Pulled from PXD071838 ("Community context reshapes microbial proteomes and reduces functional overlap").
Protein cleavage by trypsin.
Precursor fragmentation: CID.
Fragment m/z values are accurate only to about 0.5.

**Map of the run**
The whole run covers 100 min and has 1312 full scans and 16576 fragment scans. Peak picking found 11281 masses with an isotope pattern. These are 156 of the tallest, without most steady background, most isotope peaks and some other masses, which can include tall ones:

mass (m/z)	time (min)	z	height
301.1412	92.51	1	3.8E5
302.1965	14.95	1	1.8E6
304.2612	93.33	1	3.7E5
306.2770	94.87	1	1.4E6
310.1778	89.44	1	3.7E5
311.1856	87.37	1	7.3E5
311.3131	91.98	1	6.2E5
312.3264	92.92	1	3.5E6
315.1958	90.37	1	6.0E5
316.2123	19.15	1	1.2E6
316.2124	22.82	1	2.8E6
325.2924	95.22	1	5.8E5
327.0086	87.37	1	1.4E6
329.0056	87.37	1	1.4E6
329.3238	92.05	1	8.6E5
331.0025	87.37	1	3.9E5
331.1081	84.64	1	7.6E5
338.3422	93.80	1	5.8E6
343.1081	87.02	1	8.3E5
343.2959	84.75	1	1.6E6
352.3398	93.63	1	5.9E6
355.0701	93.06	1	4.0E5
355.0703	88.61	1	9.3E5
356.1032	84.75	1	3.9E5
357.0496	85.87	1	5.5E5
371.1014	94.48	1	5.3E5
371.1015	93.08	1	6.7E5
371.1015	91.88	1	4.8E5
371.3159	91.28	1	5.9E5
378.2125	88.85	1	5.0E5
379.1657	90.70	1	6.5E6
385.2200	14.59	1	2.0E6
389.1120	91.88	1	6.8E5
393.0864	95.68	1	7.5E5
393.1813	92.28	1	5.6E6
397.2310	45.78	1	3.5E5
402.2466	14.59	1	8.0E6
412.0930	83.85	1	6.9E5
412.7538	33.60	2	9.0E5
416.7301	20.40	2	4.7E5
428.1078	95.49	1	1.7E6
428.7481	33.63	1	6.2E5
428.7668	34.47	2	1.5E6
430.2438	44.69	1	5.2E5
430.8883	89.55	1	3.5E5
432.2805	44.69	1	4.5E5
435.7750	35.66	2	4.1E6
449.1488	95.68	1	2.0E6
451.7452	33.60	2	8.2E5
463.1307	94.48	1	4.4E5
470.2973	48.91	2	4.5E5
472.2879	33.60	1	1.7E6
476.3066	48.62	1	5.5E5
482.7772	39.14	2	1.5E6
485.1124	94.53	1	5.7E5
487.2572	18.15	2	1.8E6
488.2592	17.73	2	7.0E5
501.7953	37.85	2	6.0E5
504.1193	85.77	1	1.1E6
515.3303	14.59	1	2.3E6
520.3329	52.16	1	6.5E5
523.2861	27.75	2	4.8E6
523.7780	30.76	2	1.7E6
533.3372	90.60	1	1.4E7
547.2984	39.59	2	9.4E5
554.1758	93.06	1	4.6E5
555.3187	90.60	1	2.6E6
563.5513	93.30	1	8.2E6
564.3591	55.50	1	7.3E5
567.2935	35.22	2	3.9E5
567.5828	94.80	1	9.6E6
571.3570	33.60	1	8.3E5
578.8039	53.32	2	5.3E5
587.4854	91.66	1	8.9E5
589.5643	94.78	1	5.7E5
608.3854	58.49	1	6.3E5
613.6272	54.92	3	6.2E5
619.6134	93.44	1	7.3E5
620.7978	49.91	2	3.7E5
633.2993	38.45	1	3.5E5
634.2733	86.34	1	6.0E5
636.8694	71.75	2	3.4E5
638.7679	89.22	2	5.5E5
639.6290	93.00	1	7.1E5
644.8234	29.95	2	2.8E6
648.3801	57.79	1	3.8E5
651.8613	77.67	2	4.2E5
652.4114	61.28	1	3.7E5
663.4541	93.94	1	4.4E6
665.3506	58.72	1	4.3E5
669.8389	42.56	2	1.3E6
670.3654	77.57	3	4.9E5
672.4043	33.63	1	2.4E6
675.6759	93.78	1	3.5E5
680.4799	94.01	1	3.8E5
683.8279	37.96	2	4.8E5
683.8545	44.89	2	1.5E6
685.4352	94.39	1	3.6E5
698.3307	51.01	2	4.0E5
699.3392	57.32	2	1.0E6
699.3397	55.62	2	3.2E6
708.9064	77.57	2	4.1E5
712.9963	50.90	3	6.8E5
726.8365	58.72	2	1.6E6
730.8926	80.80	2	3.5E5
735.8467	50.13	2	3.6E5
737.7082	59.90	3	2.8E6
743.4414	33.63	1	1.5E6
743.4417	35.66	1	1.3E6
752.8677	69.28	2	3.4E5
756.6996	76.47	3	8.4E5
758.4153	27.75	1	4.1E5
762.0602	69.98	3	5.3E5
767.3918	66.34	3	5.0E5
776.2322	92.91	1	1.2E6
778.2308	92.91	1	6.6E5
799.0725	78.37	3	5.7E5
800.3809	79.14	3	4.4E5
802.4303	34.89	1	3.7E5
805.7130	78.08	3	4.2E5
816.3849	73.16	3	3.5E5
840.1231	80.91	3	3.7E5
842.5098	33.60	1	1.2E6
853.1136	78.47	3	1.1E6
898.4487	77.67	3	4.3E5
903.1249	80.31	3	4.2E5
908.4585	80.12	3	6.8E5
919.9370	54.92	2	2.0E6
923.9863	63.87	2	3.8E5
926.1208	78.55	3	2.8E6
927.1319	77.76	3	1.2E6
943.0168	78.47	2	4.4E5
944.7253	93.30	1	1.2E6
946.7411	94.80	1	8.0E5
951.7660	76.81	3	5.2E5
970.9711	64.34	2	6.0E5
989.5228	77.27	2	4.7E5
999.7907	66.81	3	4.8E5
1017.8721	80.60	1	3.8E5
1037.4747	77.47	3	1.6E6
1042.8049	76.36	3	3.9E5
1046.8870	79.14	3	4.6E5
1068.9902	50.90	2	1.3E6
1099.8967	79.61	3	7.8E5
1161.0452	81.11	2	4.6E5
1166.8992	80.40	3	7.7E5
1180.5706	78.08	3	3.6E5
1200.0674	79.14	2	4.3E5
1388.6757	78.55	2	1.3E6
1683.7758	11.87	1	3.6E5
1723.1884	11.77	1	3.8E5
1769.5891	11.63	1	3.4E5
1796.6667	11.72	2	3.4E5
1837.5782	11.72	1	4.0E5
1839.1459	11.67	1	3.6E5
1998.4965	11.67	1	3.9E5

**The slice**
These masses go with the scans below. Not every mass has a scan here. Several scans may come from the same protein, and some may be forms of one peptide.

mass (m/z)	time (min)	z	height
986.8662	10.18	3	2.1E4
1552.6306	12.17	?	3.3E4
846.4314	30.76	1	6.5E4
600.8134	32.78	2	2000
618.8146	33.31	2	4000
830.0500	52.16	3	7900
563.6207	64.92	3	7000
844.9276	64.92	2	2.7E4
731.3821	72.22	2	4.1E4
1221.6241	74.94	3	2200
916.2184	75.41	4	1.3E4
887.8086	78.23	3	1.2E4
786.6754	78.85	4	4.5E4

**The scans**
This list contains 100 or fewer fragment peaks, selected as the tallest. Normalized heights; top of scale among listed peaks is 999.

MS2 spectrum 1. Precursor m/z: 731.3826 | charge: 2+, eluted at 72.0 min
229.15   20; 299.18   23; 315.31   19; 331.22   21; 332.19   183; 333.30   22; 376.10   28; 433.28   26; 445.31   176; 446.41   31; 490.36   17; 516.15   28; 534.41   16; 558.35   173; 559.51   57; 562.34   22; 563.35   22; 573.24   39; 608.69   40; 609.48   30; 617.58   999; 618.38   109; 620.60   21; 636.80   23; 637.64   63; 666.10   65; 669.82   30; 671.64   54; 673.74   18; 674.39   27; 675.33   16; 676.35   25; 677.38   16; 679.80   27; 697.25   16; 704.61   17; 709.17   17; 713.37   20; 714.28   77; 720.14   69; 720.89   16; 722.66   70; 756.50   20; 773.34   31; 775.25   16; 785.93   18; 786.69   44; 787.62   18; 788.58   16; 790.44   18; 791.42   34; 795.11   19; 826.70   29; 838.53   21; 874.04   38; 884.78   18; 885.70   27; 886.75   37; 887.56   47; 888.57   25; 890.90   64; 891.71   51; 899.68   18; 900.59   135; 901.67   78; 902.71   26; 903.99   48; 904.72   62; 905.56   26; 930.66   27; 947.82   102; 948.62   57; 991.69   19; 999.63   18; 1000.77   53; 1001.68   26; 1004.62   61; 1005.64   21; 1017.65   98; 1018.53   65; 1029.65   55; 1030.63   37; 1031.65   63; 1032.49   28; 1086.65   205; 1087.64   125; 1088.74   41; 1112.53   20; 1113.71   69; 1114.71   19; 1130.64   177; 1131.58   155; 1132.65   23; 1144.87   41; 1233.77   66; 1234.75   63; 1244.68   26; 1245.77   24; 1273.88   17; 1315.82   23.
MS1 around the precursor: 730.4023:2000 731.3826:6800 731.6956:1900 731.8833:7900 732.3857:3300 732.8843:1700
Fragment assignments: 332.19 is y3; 445.31 is y4; 558.35 is y5; 671.64 is y6; 900.59 is y8; 1029.65 is y9; 1086.65 is y10; 1233.77 is y11; 617.58 is y11(2+); 229.15 is b2; 376.10 is b3; 433.28 is b4; 562.34 is b5; 676.35 is b6; 791.42 is b7; 1017.65 is b9; 1130.64 is b10; 1244.68 is b11; 1315.82 is b12; 773.34 is b7-H2O; 887.56 is b8-NH3; 1112.53 is b10-H2O; 1113.71 is b10-NH3; 446.41 is y4 isotope; 559.51 is y5 isotope; 888.57 is b8-NH3 isotope; 901.67 is y8 isotope; 1018.53 is b9 isotope; 1030.63 is y9 isotope; 1087.64 is y10 isotope; 1114.71 is b10-NH3 isotope; 1131.58 is b10 isotope; 1234.75 is y11 isotope; 1245.77 is b11 isotope
Putative peptide: DIFGENDILINAK
Chance of being right: 99%

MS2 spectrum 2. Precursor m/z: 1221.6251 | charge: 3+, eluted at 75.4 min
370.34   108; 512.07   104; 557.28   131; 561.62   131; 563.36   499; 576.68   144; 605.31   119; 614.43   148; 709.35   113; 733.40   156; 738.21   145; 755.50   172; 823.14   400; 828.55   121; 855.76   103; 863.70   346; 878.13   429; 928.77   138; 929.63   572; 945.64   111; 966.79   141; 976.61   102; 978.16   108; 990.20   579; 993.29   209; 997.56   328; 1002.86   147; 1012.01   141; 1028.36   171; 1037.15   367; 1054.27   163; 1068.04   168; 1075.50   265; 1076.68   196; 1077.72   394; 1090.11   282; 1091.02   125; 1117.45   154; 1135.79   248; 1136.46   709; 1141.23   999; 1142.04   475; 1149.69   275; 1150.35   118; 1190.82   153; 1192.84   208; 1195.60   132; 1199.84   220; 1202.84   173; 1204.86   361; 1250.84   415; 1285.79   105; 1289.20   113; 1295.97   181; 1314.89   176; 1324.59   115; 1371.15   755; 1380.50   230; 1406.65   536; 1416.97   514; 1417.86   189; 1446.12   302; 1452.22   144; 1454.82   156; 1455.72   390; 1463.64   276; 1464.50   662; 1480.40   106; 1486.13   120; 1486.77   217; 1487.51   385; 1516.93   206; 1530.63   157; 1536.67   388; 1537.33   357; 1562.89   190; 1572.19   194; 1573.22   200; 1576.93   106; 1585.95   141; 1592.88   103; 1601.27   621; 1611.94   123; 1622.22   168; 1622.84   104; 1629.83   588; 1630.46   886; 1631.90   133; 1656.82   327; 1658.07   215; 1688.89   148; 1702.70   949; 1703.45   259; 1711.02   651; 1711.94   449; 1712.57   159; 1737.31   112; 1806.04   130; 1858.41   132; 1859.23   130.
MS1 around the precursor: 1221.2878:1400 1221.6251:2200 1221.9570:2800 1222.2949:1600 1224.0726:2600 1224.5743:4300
Fragment assignments: 563.36 is y5; 1416.97 is y15; 823.14 is y17(2+); 993.29 is y20(2+); 1149.69 is y23(2+); 1371.15 is y28(2+); 1406.65 is y29(2+); 1463.64 is y30(2+); 1572.19 is y32(2+); 1601.27 is y33(2+); 1629.83 is y34(2+); 1711.02 is y35(2+); 1141.23 is y35(3+); 1806.04 is b18; 1486.13 is b31(2+); 1656.82 is b34(2+); 1075.50 is b11-H2O; 709.35 is a7 or y15(2+); 1417.86 is y15 isotope
Putative peptide: IQYGGSMNAGNAAELLSKPDIDGGLIGGASLKPDFGK selected as M+1
Chance of being right: 45%
Alternative assignments: IQYGGSMNAGN[+0.9840]AAELLSKPDIDGGLIGGASLKPDFGK 40%; IQYGGSMN[+0.9840]AGNAAELLSKPDIDGGLIGGASLKPDFGK 5%

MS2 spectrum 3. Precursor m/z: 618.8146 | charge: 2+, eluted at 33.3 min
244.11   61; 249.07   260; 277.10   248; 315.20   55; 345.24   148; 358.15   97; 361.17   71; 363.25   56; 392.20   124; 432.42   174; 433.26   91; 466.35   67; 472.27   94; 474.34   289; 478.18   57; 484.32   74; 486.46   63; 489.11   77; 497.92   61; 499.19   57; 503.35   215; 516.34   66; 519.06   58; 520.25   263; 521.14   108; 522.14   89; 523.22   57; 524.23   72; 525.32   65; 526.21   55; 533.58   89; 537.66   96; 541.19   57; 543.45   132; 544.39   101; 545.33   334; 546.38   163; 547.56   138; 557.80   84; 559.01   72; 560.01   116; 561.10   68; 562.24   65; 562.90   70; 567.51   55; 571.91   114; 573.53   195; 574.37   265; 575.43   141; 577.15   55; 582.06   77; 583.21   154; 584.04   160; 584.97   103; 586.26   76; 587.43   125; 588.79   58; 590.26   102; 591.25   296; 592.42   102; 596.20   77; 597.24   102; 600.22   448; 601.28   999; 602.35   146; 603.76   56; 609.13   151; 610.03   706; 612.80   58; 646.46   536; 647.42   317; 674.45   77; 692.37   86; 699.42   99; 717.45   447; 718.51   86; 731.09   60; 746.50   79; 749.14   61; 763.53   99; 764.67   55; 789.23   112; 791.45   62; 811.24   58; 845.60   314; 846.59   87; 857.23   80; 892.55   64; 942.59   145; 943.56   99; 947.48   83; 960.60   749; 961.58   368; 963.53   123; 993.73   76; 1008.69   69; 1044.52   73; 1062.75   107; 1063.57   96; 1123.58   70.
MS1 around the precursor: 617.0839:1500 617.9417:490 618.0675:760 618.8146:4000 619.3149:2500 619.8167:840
Fragment assignments: 345.24 is y3; 474.34 is y4; 545.33 is y5; 646.46 is y6; 717.45 is y7; 845.60 is y8; 960.60 is y9; 1123.58 is y10; 277.10 is b2; 392.20 is b3; 520.25 is b4; 591.25 is b5; 692.37 is b6; 763.53 is b7; 892.55 is b8; 963.53 is b9; 1062.75 is b10; 699.42 is y7-H2O; 503.35 is b4-NH3; 574.37 is b5-NH3; 674.45 is b6-H2O; 746.50 is b7-NH3; 1044.52 is b10-H2O; 249.07 is a2; 610.03 is parent-H2O(2+); 521.14 is b4 isotope; 546.38 is y5 isotope; 592.42 is b5 isotope; 718.51 is y7 isotope; 764.67 is b7 isotope; 846.59 is y8 isotope; 961.58 is y9 isotope
Putative peptide: LYDQATAEAVR
Chance of being right: 99%

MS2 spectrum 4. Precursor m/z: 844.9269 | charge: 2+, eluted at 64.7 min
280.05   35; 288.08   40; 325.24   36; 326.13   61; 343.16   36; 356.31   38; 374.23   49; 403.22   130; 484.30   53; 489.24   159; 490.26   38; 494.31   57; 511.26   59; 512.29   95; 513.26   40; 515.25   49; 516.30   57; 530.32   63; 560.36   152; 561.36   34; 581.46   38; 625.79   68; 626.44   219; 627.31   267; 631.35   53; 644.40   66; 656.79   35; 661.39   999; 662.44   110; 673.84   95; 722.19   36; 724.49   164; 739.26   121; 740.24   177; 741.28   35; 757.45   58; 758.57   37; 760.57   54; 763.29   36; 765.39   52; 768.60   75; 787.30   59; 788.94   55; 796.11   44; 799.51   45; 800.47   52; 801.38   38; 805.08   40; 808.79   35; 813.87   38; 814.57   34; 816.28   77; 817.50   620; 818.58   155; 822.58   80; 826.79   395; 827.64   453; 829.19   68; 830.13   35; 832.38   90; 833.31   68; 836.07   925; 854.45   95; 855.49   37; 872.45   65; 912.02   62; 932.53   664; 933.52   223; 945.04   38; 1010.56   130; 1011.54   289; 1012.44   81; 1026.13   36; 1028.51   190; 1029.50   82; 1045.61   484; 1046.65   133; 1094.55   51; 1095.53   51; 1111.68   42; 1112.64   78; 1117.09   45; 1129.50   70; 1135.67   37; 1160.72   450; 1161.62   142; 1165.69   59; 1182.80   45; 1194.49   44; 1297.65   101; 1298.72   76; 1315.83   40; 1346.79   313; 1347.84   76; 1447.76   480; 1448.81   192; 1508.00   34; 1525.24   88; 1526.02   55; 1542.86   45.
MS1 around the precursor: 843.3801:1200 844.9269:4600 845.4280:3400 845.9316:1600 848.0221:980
Fragment assignments: 374.23 is y3; 489.24 is y4; 560.36 is y5; 661.39 is y6; 760.57 is y7; 817.50 is y8; 932.53 is y9; 1045.61 is y10; 1160.72 is y11; 1346.79 is y12; 673.84 is y12(2+); 1447.76 is y13; 724.49 is y13(2+); 343.16 is b3; 757.45 is b6; 872.45 is b7; 1028.51 is b9; 356.31 is y3-H2O; 799.51 is y8-H2O; 800.47 is y8-NH3; 325.24 is b3-H2O; 326.13 is b3-NH3; 511.26 is b4-H2O; 512.29 is b4-NH3; 626.44 is b5-H2O; 627.31 is b5-NH3; 854.45 is b7-H2O; 1010.56 is b9-H2O; 1011.54 is b9-NH3; 1111.68 is b10-H2O; 1112.64 is b10-NH3; 1297.65 is b12-H2O; 836.07 is parent-H2O(2+); 490.26 is y4 isotope; 513.26 is b4-NH3 isotope; 561.36 is y5 isotope; 662.44 is y6 isotope; 758.57 is b6 isotope; 818.58 is y8 isotope; 933.52 is y9 isotope; 1012.44 is b9-NH3 isotope; 1029.50 is b9 isotope; 1046.65 is y10 isotope; 1161.62 is y11 isotope; 1347.84 is y12 isotope; 1448.81 is y13 isotope
Putative peptide: QITWDLDGVTADQVK
Chance of being right: 99%

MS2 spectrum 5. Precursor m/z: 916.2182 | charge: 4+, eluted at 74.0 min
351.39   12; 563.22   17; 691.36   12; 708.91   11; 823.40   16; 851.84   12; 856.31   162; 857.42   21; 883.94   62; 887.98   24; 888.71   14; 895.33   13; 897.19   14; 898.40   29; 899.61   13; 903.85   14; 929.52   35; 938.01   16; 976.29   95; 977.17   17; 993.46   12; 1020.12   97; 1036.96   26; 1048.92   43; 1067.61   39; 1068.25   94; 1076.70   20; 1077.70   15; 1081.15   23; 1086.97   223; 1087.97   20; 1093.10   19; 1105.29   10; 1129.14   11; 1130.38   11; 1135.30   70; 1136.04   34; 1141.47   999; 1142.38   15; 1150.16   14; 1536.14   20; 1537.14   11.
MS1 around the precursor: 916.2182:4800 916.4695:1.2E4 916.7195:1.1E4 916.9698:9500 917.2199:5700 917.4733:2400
Fragment assignments: 1076.70 is y11; 1036.96 is y21(2+); 976.29 is y30(3+); 1048.92 is y32(3+); 1067.61 is y33(3+); 1086.97 is y34(3+); 1077.70 is y11 isotope
Putative peptide: IQYGGSMNAGNAAELLSKPDIDGGLIGGASLKPDFGK
Chance of being right: 90%

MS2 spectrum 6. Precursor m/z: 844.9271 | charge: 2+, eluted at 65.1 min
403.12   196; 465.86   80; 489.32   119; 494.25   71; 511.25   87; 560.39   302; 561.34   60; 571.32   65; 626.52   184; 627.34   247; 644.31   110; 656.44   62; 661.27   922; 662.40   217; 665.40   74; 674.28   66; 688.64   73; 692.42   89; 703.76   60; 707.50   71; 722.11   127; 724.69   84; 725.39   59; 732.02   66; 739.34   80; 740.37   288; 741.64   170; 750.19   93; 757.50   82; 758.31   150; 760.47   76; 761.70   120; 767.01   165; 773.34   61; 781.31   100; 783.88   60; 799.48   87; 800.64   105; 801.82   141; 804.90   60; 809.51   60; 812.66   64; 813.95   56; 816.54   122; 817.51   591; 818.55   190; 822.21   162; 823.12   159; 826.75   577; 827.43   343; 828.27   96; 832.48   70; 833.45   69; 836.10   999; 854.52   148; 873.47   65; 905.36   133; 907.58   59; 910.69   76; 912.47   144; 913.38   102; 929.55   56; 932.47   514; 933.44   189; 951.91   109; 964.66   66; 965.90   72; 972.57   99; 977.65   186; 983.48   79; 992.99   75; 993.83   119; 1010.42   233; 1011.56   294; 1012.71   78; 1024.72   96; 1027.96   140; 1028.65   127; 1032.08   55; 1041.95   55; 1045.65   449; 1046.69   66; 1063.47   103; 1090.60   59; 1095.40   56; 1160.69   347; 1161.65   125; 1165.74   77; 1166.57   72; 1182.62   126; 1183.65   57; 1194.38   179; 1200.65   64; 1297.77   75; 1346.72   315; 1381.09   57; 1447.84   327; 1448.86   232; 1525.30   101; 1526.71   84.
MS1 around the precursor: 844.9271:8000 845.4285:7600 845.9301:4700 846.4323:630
The same precursor as scan 4 and at about the same time. Shared peaks include that scan's y7, y8, y9, y10, y11, y12, y13 and y13(2+).
Fragment assignments: 489.32 is y4; 560.39 is y5; 661.27 is y6; 760.47 is y7; 817.51 is y8; 932.47 is y9; 1045.65 is y10; 1160.69 is y11; 1346.72 is y12; 1447.84 is y13; 724.69 is y13(2+); 644.31 is b5; 757.50 is b6; 929.55 is b8; 1028.65 is b9; 1200.65 is b11; 799.48 is y8-H2O; 511.25 is b4-H2O; 627.34 is b5-NH3; 740.37 is b6-NH3; 854.52 is b7-H2O; 912.47 is b8-NH3; 1011.56 is b9-NH3; 1182.62 is b11-H2O; 1297.77 is b12-H2O; 836.10 is parent-H2O(2+); 561.34 is y5 isotope; 662.40 is y6 isotope; 818.55 is y8 isotope; 913.38 is b8-NH3 isotope; 933.44 is y9 isotope; 1012.71 is b9-NH3 isotope; 1046.69 is y10 isotope; 1161.65 is y11 isotope; 1448.86 is y13 isotope
Putative peptide: QITWDLDGVTADQVK
Chance of being right: 99%

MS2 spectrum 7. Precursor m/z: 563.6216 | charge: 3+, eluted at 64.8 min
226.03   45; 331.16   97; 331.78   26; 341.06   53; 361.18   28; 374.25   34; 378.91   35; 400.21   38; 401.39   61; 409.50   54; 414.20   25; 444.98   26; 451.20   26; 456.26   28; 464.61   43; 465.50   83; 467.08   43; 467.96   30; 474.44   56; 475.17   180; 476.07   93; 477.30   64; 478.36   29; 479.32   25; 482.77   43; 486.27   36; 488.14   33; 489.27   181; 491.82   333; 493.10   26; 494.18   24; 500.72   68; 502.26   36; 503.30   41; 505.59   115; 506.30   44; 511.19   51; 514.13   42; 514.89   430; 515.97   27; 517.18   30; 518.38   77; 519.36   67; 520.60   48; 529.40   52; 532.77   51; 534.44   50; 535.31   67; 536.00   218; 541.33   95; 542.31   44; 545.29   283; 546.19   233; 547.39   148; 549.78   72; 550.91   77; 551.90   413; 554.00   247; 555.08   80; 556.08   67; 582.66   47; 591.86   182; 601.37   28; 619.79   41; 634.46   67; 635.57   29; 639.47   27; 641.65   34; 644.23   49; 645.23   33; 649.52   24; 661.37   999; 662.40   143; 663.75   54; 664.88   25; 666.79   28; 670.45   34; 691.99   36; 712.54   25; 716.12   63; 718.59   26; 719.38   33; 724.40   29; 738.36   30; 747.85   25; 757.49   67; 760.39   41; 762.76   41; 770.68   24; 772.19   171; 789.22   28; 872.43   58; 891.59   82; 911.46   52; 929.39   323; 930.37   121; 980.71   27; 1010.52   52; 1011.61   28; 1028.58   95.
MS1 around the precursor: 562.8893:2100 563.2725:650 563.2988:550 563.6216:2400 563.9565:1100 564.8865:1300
Same neutral mass as scan 6, in a different charge state and at about the same time. The peaks in common include that scan's b6, b8, b9, y4, y6 and y7.
Fragment assignments: 374.25 is y3; 489.27 is y4; 661.37 is y6; 331.16 is y6(2+); 760.39 is y7; 529.40 is b4; 757.49 is b6; 872.43 is b7; 929.39 is b8; 465.50 is b8(2+); 1028.58 is b9; 514.89 is b9(2+); 591.86 is b11-H2O(2+); 772.19 is b14(2+) or y14-H2O(2+); 662.40 is y6 isotope; 930.37 is b8 isotope
Putative peptide: QITWDLDGVTADQVK
Chance of being right: 99%

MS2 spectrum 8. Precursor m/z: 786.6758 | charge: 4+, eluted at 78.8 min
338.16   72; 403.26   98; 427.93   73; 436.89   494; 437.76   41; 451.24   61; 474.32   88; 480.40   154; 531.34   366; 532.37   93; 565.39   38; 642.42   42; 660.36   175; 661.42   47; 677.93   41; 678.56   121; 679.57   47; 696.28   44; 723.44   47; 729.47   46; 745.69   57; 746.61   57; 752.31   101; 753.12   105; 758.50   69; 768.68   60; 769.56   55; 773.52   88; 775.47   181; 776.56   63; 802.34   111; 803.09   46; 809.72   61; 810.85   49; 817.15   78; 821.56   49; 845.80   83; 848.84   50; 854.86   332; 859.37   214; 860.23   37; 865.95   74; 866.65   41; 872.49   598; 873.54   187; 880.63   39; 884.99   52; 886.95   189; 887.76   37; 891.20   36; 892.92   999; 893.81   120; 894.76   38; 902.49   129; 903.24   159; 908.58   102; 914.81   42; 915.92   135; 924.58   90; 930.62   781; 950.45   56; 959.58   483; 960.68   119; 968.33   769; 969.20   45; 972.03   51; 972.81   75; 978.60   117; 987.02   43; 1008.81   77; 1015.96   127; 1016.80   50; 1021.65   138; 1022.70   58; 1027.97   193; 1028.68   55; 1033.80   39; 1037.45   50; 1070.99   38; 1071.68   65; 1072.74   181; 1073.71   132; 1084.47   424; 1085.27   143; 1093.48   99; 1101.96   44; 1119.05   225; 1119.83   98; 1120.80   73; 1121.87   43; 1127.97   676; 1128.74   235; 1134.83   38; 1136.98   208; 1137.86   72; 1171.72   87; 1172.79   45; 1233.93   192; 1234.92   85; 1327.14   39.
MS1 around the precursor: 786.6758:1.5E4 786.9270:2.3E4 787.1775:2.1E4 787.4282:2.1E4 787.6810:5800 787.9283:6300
Fragment assignments: 403.26 is y3; 474.32 is y4; 531.34 is y5; 660.36 is y6; 775.47 is y7; 872.49 is y8; 436.89 is y8(2+); 959.58 is y9; 480.40 is y9(2+); 1072.74 is y10; 1171.72 is y11; 854.86 is y23(3+); 892.92 is y24(3+); 968.33 is y26(3+); 930.62 is b16(2+); 1093.48 is b19(2+); 1136.98 is b20(2+); 642.42 is y6-H2O; 565.39 is b5-H2O; 678.56 is b6-H2O; 908.58 is b8-H2O; 1021.65 is b9-H2O; 1084.47 is b19-H2O(2+); 1127.97 is b20-H2O(2+); 532.37 is y5 isotope; 661.42 is y6 isotope; 776.56 is y7 isotope; 873.54 is y8 isotope; 960.68 is y9 isotope; 1073.71 is y10 isotope; 1172.79 is y11 isotope
Putative peptide: ELLLNIDDLIVDKDHLIVISPDEGALDR
Chance of being right: 99%

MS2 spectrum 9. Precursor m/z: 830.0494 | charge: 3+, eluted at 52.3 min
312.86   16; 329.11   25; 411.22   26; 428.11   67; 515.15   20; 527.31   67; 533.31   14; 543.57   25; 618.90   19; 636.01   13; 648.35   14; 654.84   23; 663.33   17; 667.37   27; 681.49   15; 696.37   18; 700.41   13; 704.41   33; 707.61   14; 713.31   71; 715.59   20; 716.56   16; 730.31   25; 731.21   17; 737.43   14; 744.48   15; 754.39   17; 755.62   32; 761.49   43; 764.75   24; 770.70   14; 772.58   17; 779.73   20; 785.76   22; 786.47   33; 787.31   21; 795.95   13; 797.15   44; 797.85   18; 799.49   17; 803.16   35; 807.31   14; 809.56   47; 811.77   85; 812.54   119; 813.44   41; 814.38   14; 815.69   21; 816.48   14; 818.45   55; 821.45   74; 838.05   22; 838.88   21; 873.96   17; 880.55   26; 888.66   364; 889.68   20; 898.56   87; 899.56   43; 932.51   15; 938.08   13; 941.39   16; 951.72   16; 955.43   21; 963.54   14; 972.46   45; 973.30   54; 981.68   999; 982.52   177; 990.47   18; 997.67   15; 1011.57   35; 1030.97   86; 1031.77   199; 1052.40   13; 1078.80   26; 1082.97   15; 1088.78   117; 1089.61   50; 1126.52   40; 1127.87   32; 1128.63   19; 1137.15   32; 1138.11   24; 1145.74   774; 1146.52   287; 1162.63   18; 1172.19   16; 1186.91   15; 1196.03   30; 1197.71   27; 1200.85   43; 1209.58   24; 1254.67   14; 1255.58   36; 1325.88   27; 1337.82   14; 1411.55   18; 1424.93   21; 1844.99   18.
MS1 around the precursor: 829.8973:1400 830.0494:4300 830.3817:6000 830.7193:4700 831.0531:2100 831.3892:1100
Fragment assignments: 803.16 is y7; 730.31 is y13(2+); 809.56 is y15(2+); 838.05 is y16(2+); 888.66 is y17(2+); 981.68 is y18(2+); 1030.97 is y19(2+); 1088.78 is y20(2+); 1145.74 is y21(2+); 428.11 is b4; 527.31 is b5; 713.31 is b6; 972.46 is y18-H2O(2+); 411.22 is b4-NH3; 1011.57 is b10-H2O; 1126.52 is b12-NH3
Putative peptide: VVNDVWTGSAGGHFEENELNDAK
Chance of being right: 99%

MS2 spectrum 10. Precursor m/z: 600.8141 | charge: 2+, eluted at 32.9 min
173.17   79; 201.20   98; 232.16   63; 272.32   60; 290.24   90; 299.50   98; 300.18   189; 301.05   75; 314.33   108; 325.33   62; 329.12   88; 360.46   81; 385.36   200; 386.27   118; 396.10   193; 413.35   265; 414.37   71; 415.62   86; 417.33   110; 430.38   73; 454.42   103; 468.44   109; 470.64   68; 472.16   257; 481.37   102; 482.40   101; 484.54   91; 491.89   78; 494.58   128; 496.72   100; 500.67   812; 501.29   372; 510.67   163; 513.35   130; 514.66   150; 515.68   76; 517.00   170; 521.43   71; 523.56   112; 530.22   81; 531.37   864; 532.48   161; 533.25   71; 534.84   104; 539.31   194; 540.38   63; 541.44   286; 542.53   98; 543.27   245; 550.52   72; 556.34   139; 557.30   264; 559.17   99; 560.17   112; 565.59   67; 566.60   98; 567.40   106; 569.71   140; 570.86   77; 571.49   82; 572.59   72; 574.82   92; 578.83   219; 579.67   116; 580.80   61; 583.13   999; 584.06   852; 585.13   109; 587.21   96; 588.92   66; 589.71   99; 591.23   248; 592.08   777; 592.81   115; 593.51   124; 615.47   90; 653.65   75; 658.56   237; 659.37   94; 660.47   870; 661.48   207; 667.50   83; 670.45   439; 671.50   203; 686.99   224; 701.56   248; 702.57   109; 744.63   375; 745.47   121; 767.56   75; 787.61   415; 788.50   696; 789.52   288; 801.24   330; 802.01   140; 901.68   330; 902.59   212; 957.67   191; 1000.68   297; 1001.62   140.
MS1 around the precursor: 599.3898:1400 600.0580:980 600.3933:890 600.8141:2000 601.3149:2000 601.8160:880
Fragment assignments: 232.16 is y2; 531.37 is y5; 660.47 is y6; 788.50 is y7; 901.68 is y8; 1000.68 is y9; 550.52 is y10(2+); 201.20 is b2; 300.18 is b3; 413.35 is b4; 541.44 is b5; 670.45 is b6; 767.56 is b7; 417.33 is y4-NH3; 513.35 is y5-H2O; 491.89 is y9-H2O(2+); 173.17 is a2; 272.32 is a3; 385.36 is a4; 592.08 is parent-H2O(2+); 414.37 is b4 isotope; 532.48 is y5 isotope; 542.53 is b5 isotope; 661.48 is y6 isotope; 671.50 is b6 isotope; 789.52 is y7 isotope; 902.59 is y8 isotope; 1001.62 is y9 isotope
Putative peptide: TVVLQEPSDGR
Chance of being right: 99%

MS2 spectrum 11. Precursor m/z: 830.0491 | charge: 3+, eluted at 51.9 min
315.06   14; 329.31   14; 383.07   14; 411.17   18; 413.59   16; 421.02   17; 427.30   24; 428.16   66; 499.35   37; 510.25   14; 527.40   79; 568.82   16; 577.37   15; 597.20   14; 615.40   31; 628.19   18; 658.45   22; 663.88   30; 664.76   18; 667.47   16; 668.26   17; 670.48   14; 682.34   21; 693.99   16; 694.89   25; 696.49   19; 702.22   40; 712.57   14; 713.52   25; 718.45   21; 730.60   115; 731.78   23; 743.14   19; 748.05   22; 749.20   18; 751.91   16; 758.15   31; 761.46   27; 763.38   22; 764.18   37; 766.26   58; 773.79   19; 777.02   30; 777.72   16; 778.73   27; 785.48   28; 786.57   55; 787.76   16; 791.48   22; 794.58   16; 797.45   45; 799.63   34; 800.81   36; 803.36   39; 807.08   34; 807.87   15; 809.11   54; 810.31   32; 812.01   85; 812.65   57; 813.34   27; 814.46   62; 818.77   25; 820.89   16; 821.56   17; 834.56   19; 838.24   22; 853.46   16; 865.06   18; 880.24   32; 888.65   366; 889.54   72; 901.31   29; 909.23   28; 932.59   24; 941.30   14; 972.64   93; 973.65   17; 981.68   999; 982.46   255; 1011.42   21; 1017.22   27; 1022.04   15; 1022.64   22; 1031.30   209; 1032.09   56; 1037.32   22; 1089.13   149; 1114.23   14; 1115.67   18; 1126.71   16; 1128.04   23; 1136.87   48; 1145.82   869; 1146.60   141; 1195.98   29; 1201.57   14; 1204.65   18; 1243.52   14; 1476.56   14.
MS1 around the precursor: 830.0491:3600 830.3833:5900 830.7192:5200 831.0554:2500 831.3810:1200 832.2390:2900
The same precursor as scan 9 and at about the same time. Shared peaks include that scan's b5, b6, y7, y13(2+), y17(2+), y18(2+), y19(2+) and y21(2+).
Fragment assignments: 803.36 is y7; 932.59 is y8; 730.60 is y13(2+); 888.65 is y17(2+); 981.68 is y18(2+); 1031.30 is y19(2+); 1145.82 is y21(2+); 428.16 is b4; 527.40 is b5; 713.52 is b6; 814.46 is b7; 785.48 is y7-H2O; 972.64 is y18-H2O(2+); 1011.42 is b10-H2O
Putative peptide: VVNDVWTGSAGGHFEENELNDAK
Chance of being right: 99%

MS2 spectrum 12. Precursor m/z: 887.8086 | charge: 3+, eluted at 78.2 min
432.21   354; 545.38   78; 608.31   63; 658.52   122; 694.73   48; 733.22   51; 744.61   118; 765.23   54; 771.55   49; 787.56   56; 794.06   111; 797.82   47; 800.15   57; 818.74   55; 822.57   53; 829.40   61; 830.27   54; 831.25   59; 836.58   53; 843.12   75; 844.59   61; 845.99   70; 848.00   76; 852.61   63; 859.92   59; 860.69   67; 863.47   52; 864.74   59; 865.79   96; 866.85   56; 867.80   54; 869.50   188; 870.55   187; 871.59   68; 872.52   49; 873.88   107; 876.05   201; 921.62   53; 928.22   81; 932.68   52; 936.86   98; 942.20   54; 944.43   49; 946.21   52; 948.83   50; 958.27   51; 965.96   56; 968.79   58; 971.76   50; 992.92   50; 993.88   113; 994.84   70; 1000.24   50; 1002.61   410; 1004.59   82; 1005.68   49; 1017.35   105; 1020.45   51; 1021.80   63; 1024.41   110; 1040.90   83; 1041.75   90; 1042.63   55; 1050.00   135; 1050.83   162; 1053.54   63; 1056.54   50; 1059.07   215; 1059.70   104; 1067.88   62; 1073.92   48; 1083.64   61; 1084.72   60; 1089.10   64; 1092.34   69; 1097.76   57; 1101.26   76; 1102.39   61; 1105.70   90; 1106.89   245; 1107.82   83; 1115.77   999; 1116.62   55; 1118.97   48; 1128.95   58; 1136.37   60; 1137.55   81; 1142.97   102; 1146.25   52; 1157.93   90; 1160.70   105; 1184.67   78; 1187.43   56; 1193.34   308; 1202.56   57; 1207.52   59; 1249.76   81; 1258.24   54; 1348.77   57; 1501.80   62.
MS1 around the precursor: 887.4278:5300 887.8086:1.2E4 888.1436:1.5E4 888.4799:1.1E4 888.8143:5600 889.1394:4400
Fragment assignments: 432.21 is y4; 545.38 is y5; 658.52 is y6; 771.55 is y7; 1160.70 is y11; 1050.83 is y19(2+); 1157.93 is y21(2+); 1193.34 is y22(2+); 1501.80 is b13; 1002.61 is b18(2+); 1059.07 is b19(2+); 1115.77 is b20(2+); 1258.24 is b23(2+); 1041.75 is y19-H2O(2+); 936.86 is y17(2+) or b17-H2O(2+); 1106.89 is b20-H2O(2+) or y20(2+)
Putative peptide: YIATIIDFVNHDVSTSNILIPTSK
Chance of being right: 99%

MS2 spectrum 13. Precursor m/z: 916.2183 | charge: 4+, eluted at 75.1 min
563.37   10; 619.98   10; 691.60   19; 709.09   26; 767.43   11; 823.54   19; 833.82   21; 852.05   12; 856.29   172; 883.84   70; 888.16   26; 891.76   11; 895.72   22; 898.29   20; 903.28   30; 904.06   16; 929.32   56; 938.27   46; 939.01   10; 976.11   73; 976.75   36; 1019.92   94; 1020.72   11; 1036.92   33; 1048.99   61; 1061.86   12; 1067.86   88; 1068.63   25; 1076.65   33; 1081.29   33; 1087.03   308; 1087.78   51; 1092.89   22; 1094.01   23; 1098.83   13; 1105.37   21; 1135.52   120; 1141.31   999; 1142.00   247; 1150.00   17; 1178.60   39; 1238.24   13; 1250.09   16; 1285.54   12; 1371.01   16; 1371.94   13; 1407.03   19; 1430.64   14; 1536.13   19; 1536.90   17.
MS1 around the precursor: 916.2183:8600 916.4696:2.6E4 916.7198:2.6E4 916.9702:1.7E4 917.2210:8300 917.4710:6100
Same precursor as scan 5. The peaks in common include scan 5's y11, y21(2+), y30(3+), y33(3+) and y34(3+).
Fragment assignments: 1076.65 is y11; 709.09 is y15(2+); 929.32 is y19(2+); 1036.92 is y21(2+); 976.11 is y30(3+); 1019.92 is y31(3+); 1067.86 is y33(3+); 1087.03 is y34(3+); 1141.31 is y35(3+) or y23-NH3(2+)
Putative peptide: IQYGGSMNAGNAAELLSKPDIDGGLIGGASLKPDFGK
Chance of being right: 99%

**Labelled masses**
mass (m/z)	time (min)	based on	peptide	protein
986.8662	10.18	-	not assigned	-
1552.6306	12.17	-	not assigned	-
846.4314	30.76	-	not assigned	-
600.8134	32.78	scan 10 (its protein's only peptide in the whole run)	TVVLQEPSDGR	Murein DD-endopeptidase MepM and murein hydrolase activator NlpD, contain LysM domain (A0A1M6G8C2) (rests on one peptide)
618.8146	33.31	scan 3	LYDQATAEAVR	tpiA
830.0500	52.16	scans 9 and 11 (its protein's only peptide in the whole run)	VVNDVWTGSAGGHFEENELNDAK	8-oxo-dGTP diphosphatase (A0A1M6GCR6) (rests on one peptide)
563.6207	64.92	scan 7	QITWDLDGVTADQVK	tpiA
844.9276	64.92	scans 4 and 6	QITWDLDGVTADQVK	tpiA
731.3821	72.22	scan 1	DIFGENDILINAK	tpiA
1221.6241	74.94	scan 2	IQYGGSMNAGNAAELLSKPDIDGGLIGGASLKPDFGK selected as M+1 (uncertain)	tpiA
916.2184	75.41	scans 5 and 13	IQYGGSMNAGNAAELLSKPDIDGGLIGGASLKPDFGK	tpiA
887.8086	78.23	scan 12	YIATIIDFVNHDVSTSNILIPTSK	ribose-phosphate diphosphokinase (A0A1M5TDH2)
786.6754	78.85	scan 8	ELLLNIDDLIVDKDHLIVISPDEGALDR	ribose-phosphate diphosphokinase (A0A1M5TDH2)

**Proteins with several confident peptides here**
- Scans 1, 2, 3, 4, 5, 6, 7 and 13: 4 peptides of Triosephosphate isomerase (tpiA, A0A1M6EEZ5, Butyrivibrio fibrisolvens). These scans cover residues 100-112, 146-160 and 197-244 of its 248 residues.
- Scans 8 and 12: 2 peptides of ribose-phosphate diphosphokinase (SAMN02745229_00560, A0A1M5TDH2, Butyrivibrio fibrisolvens). These scans cover residues 201-228 and 356-379 of its 399 residues.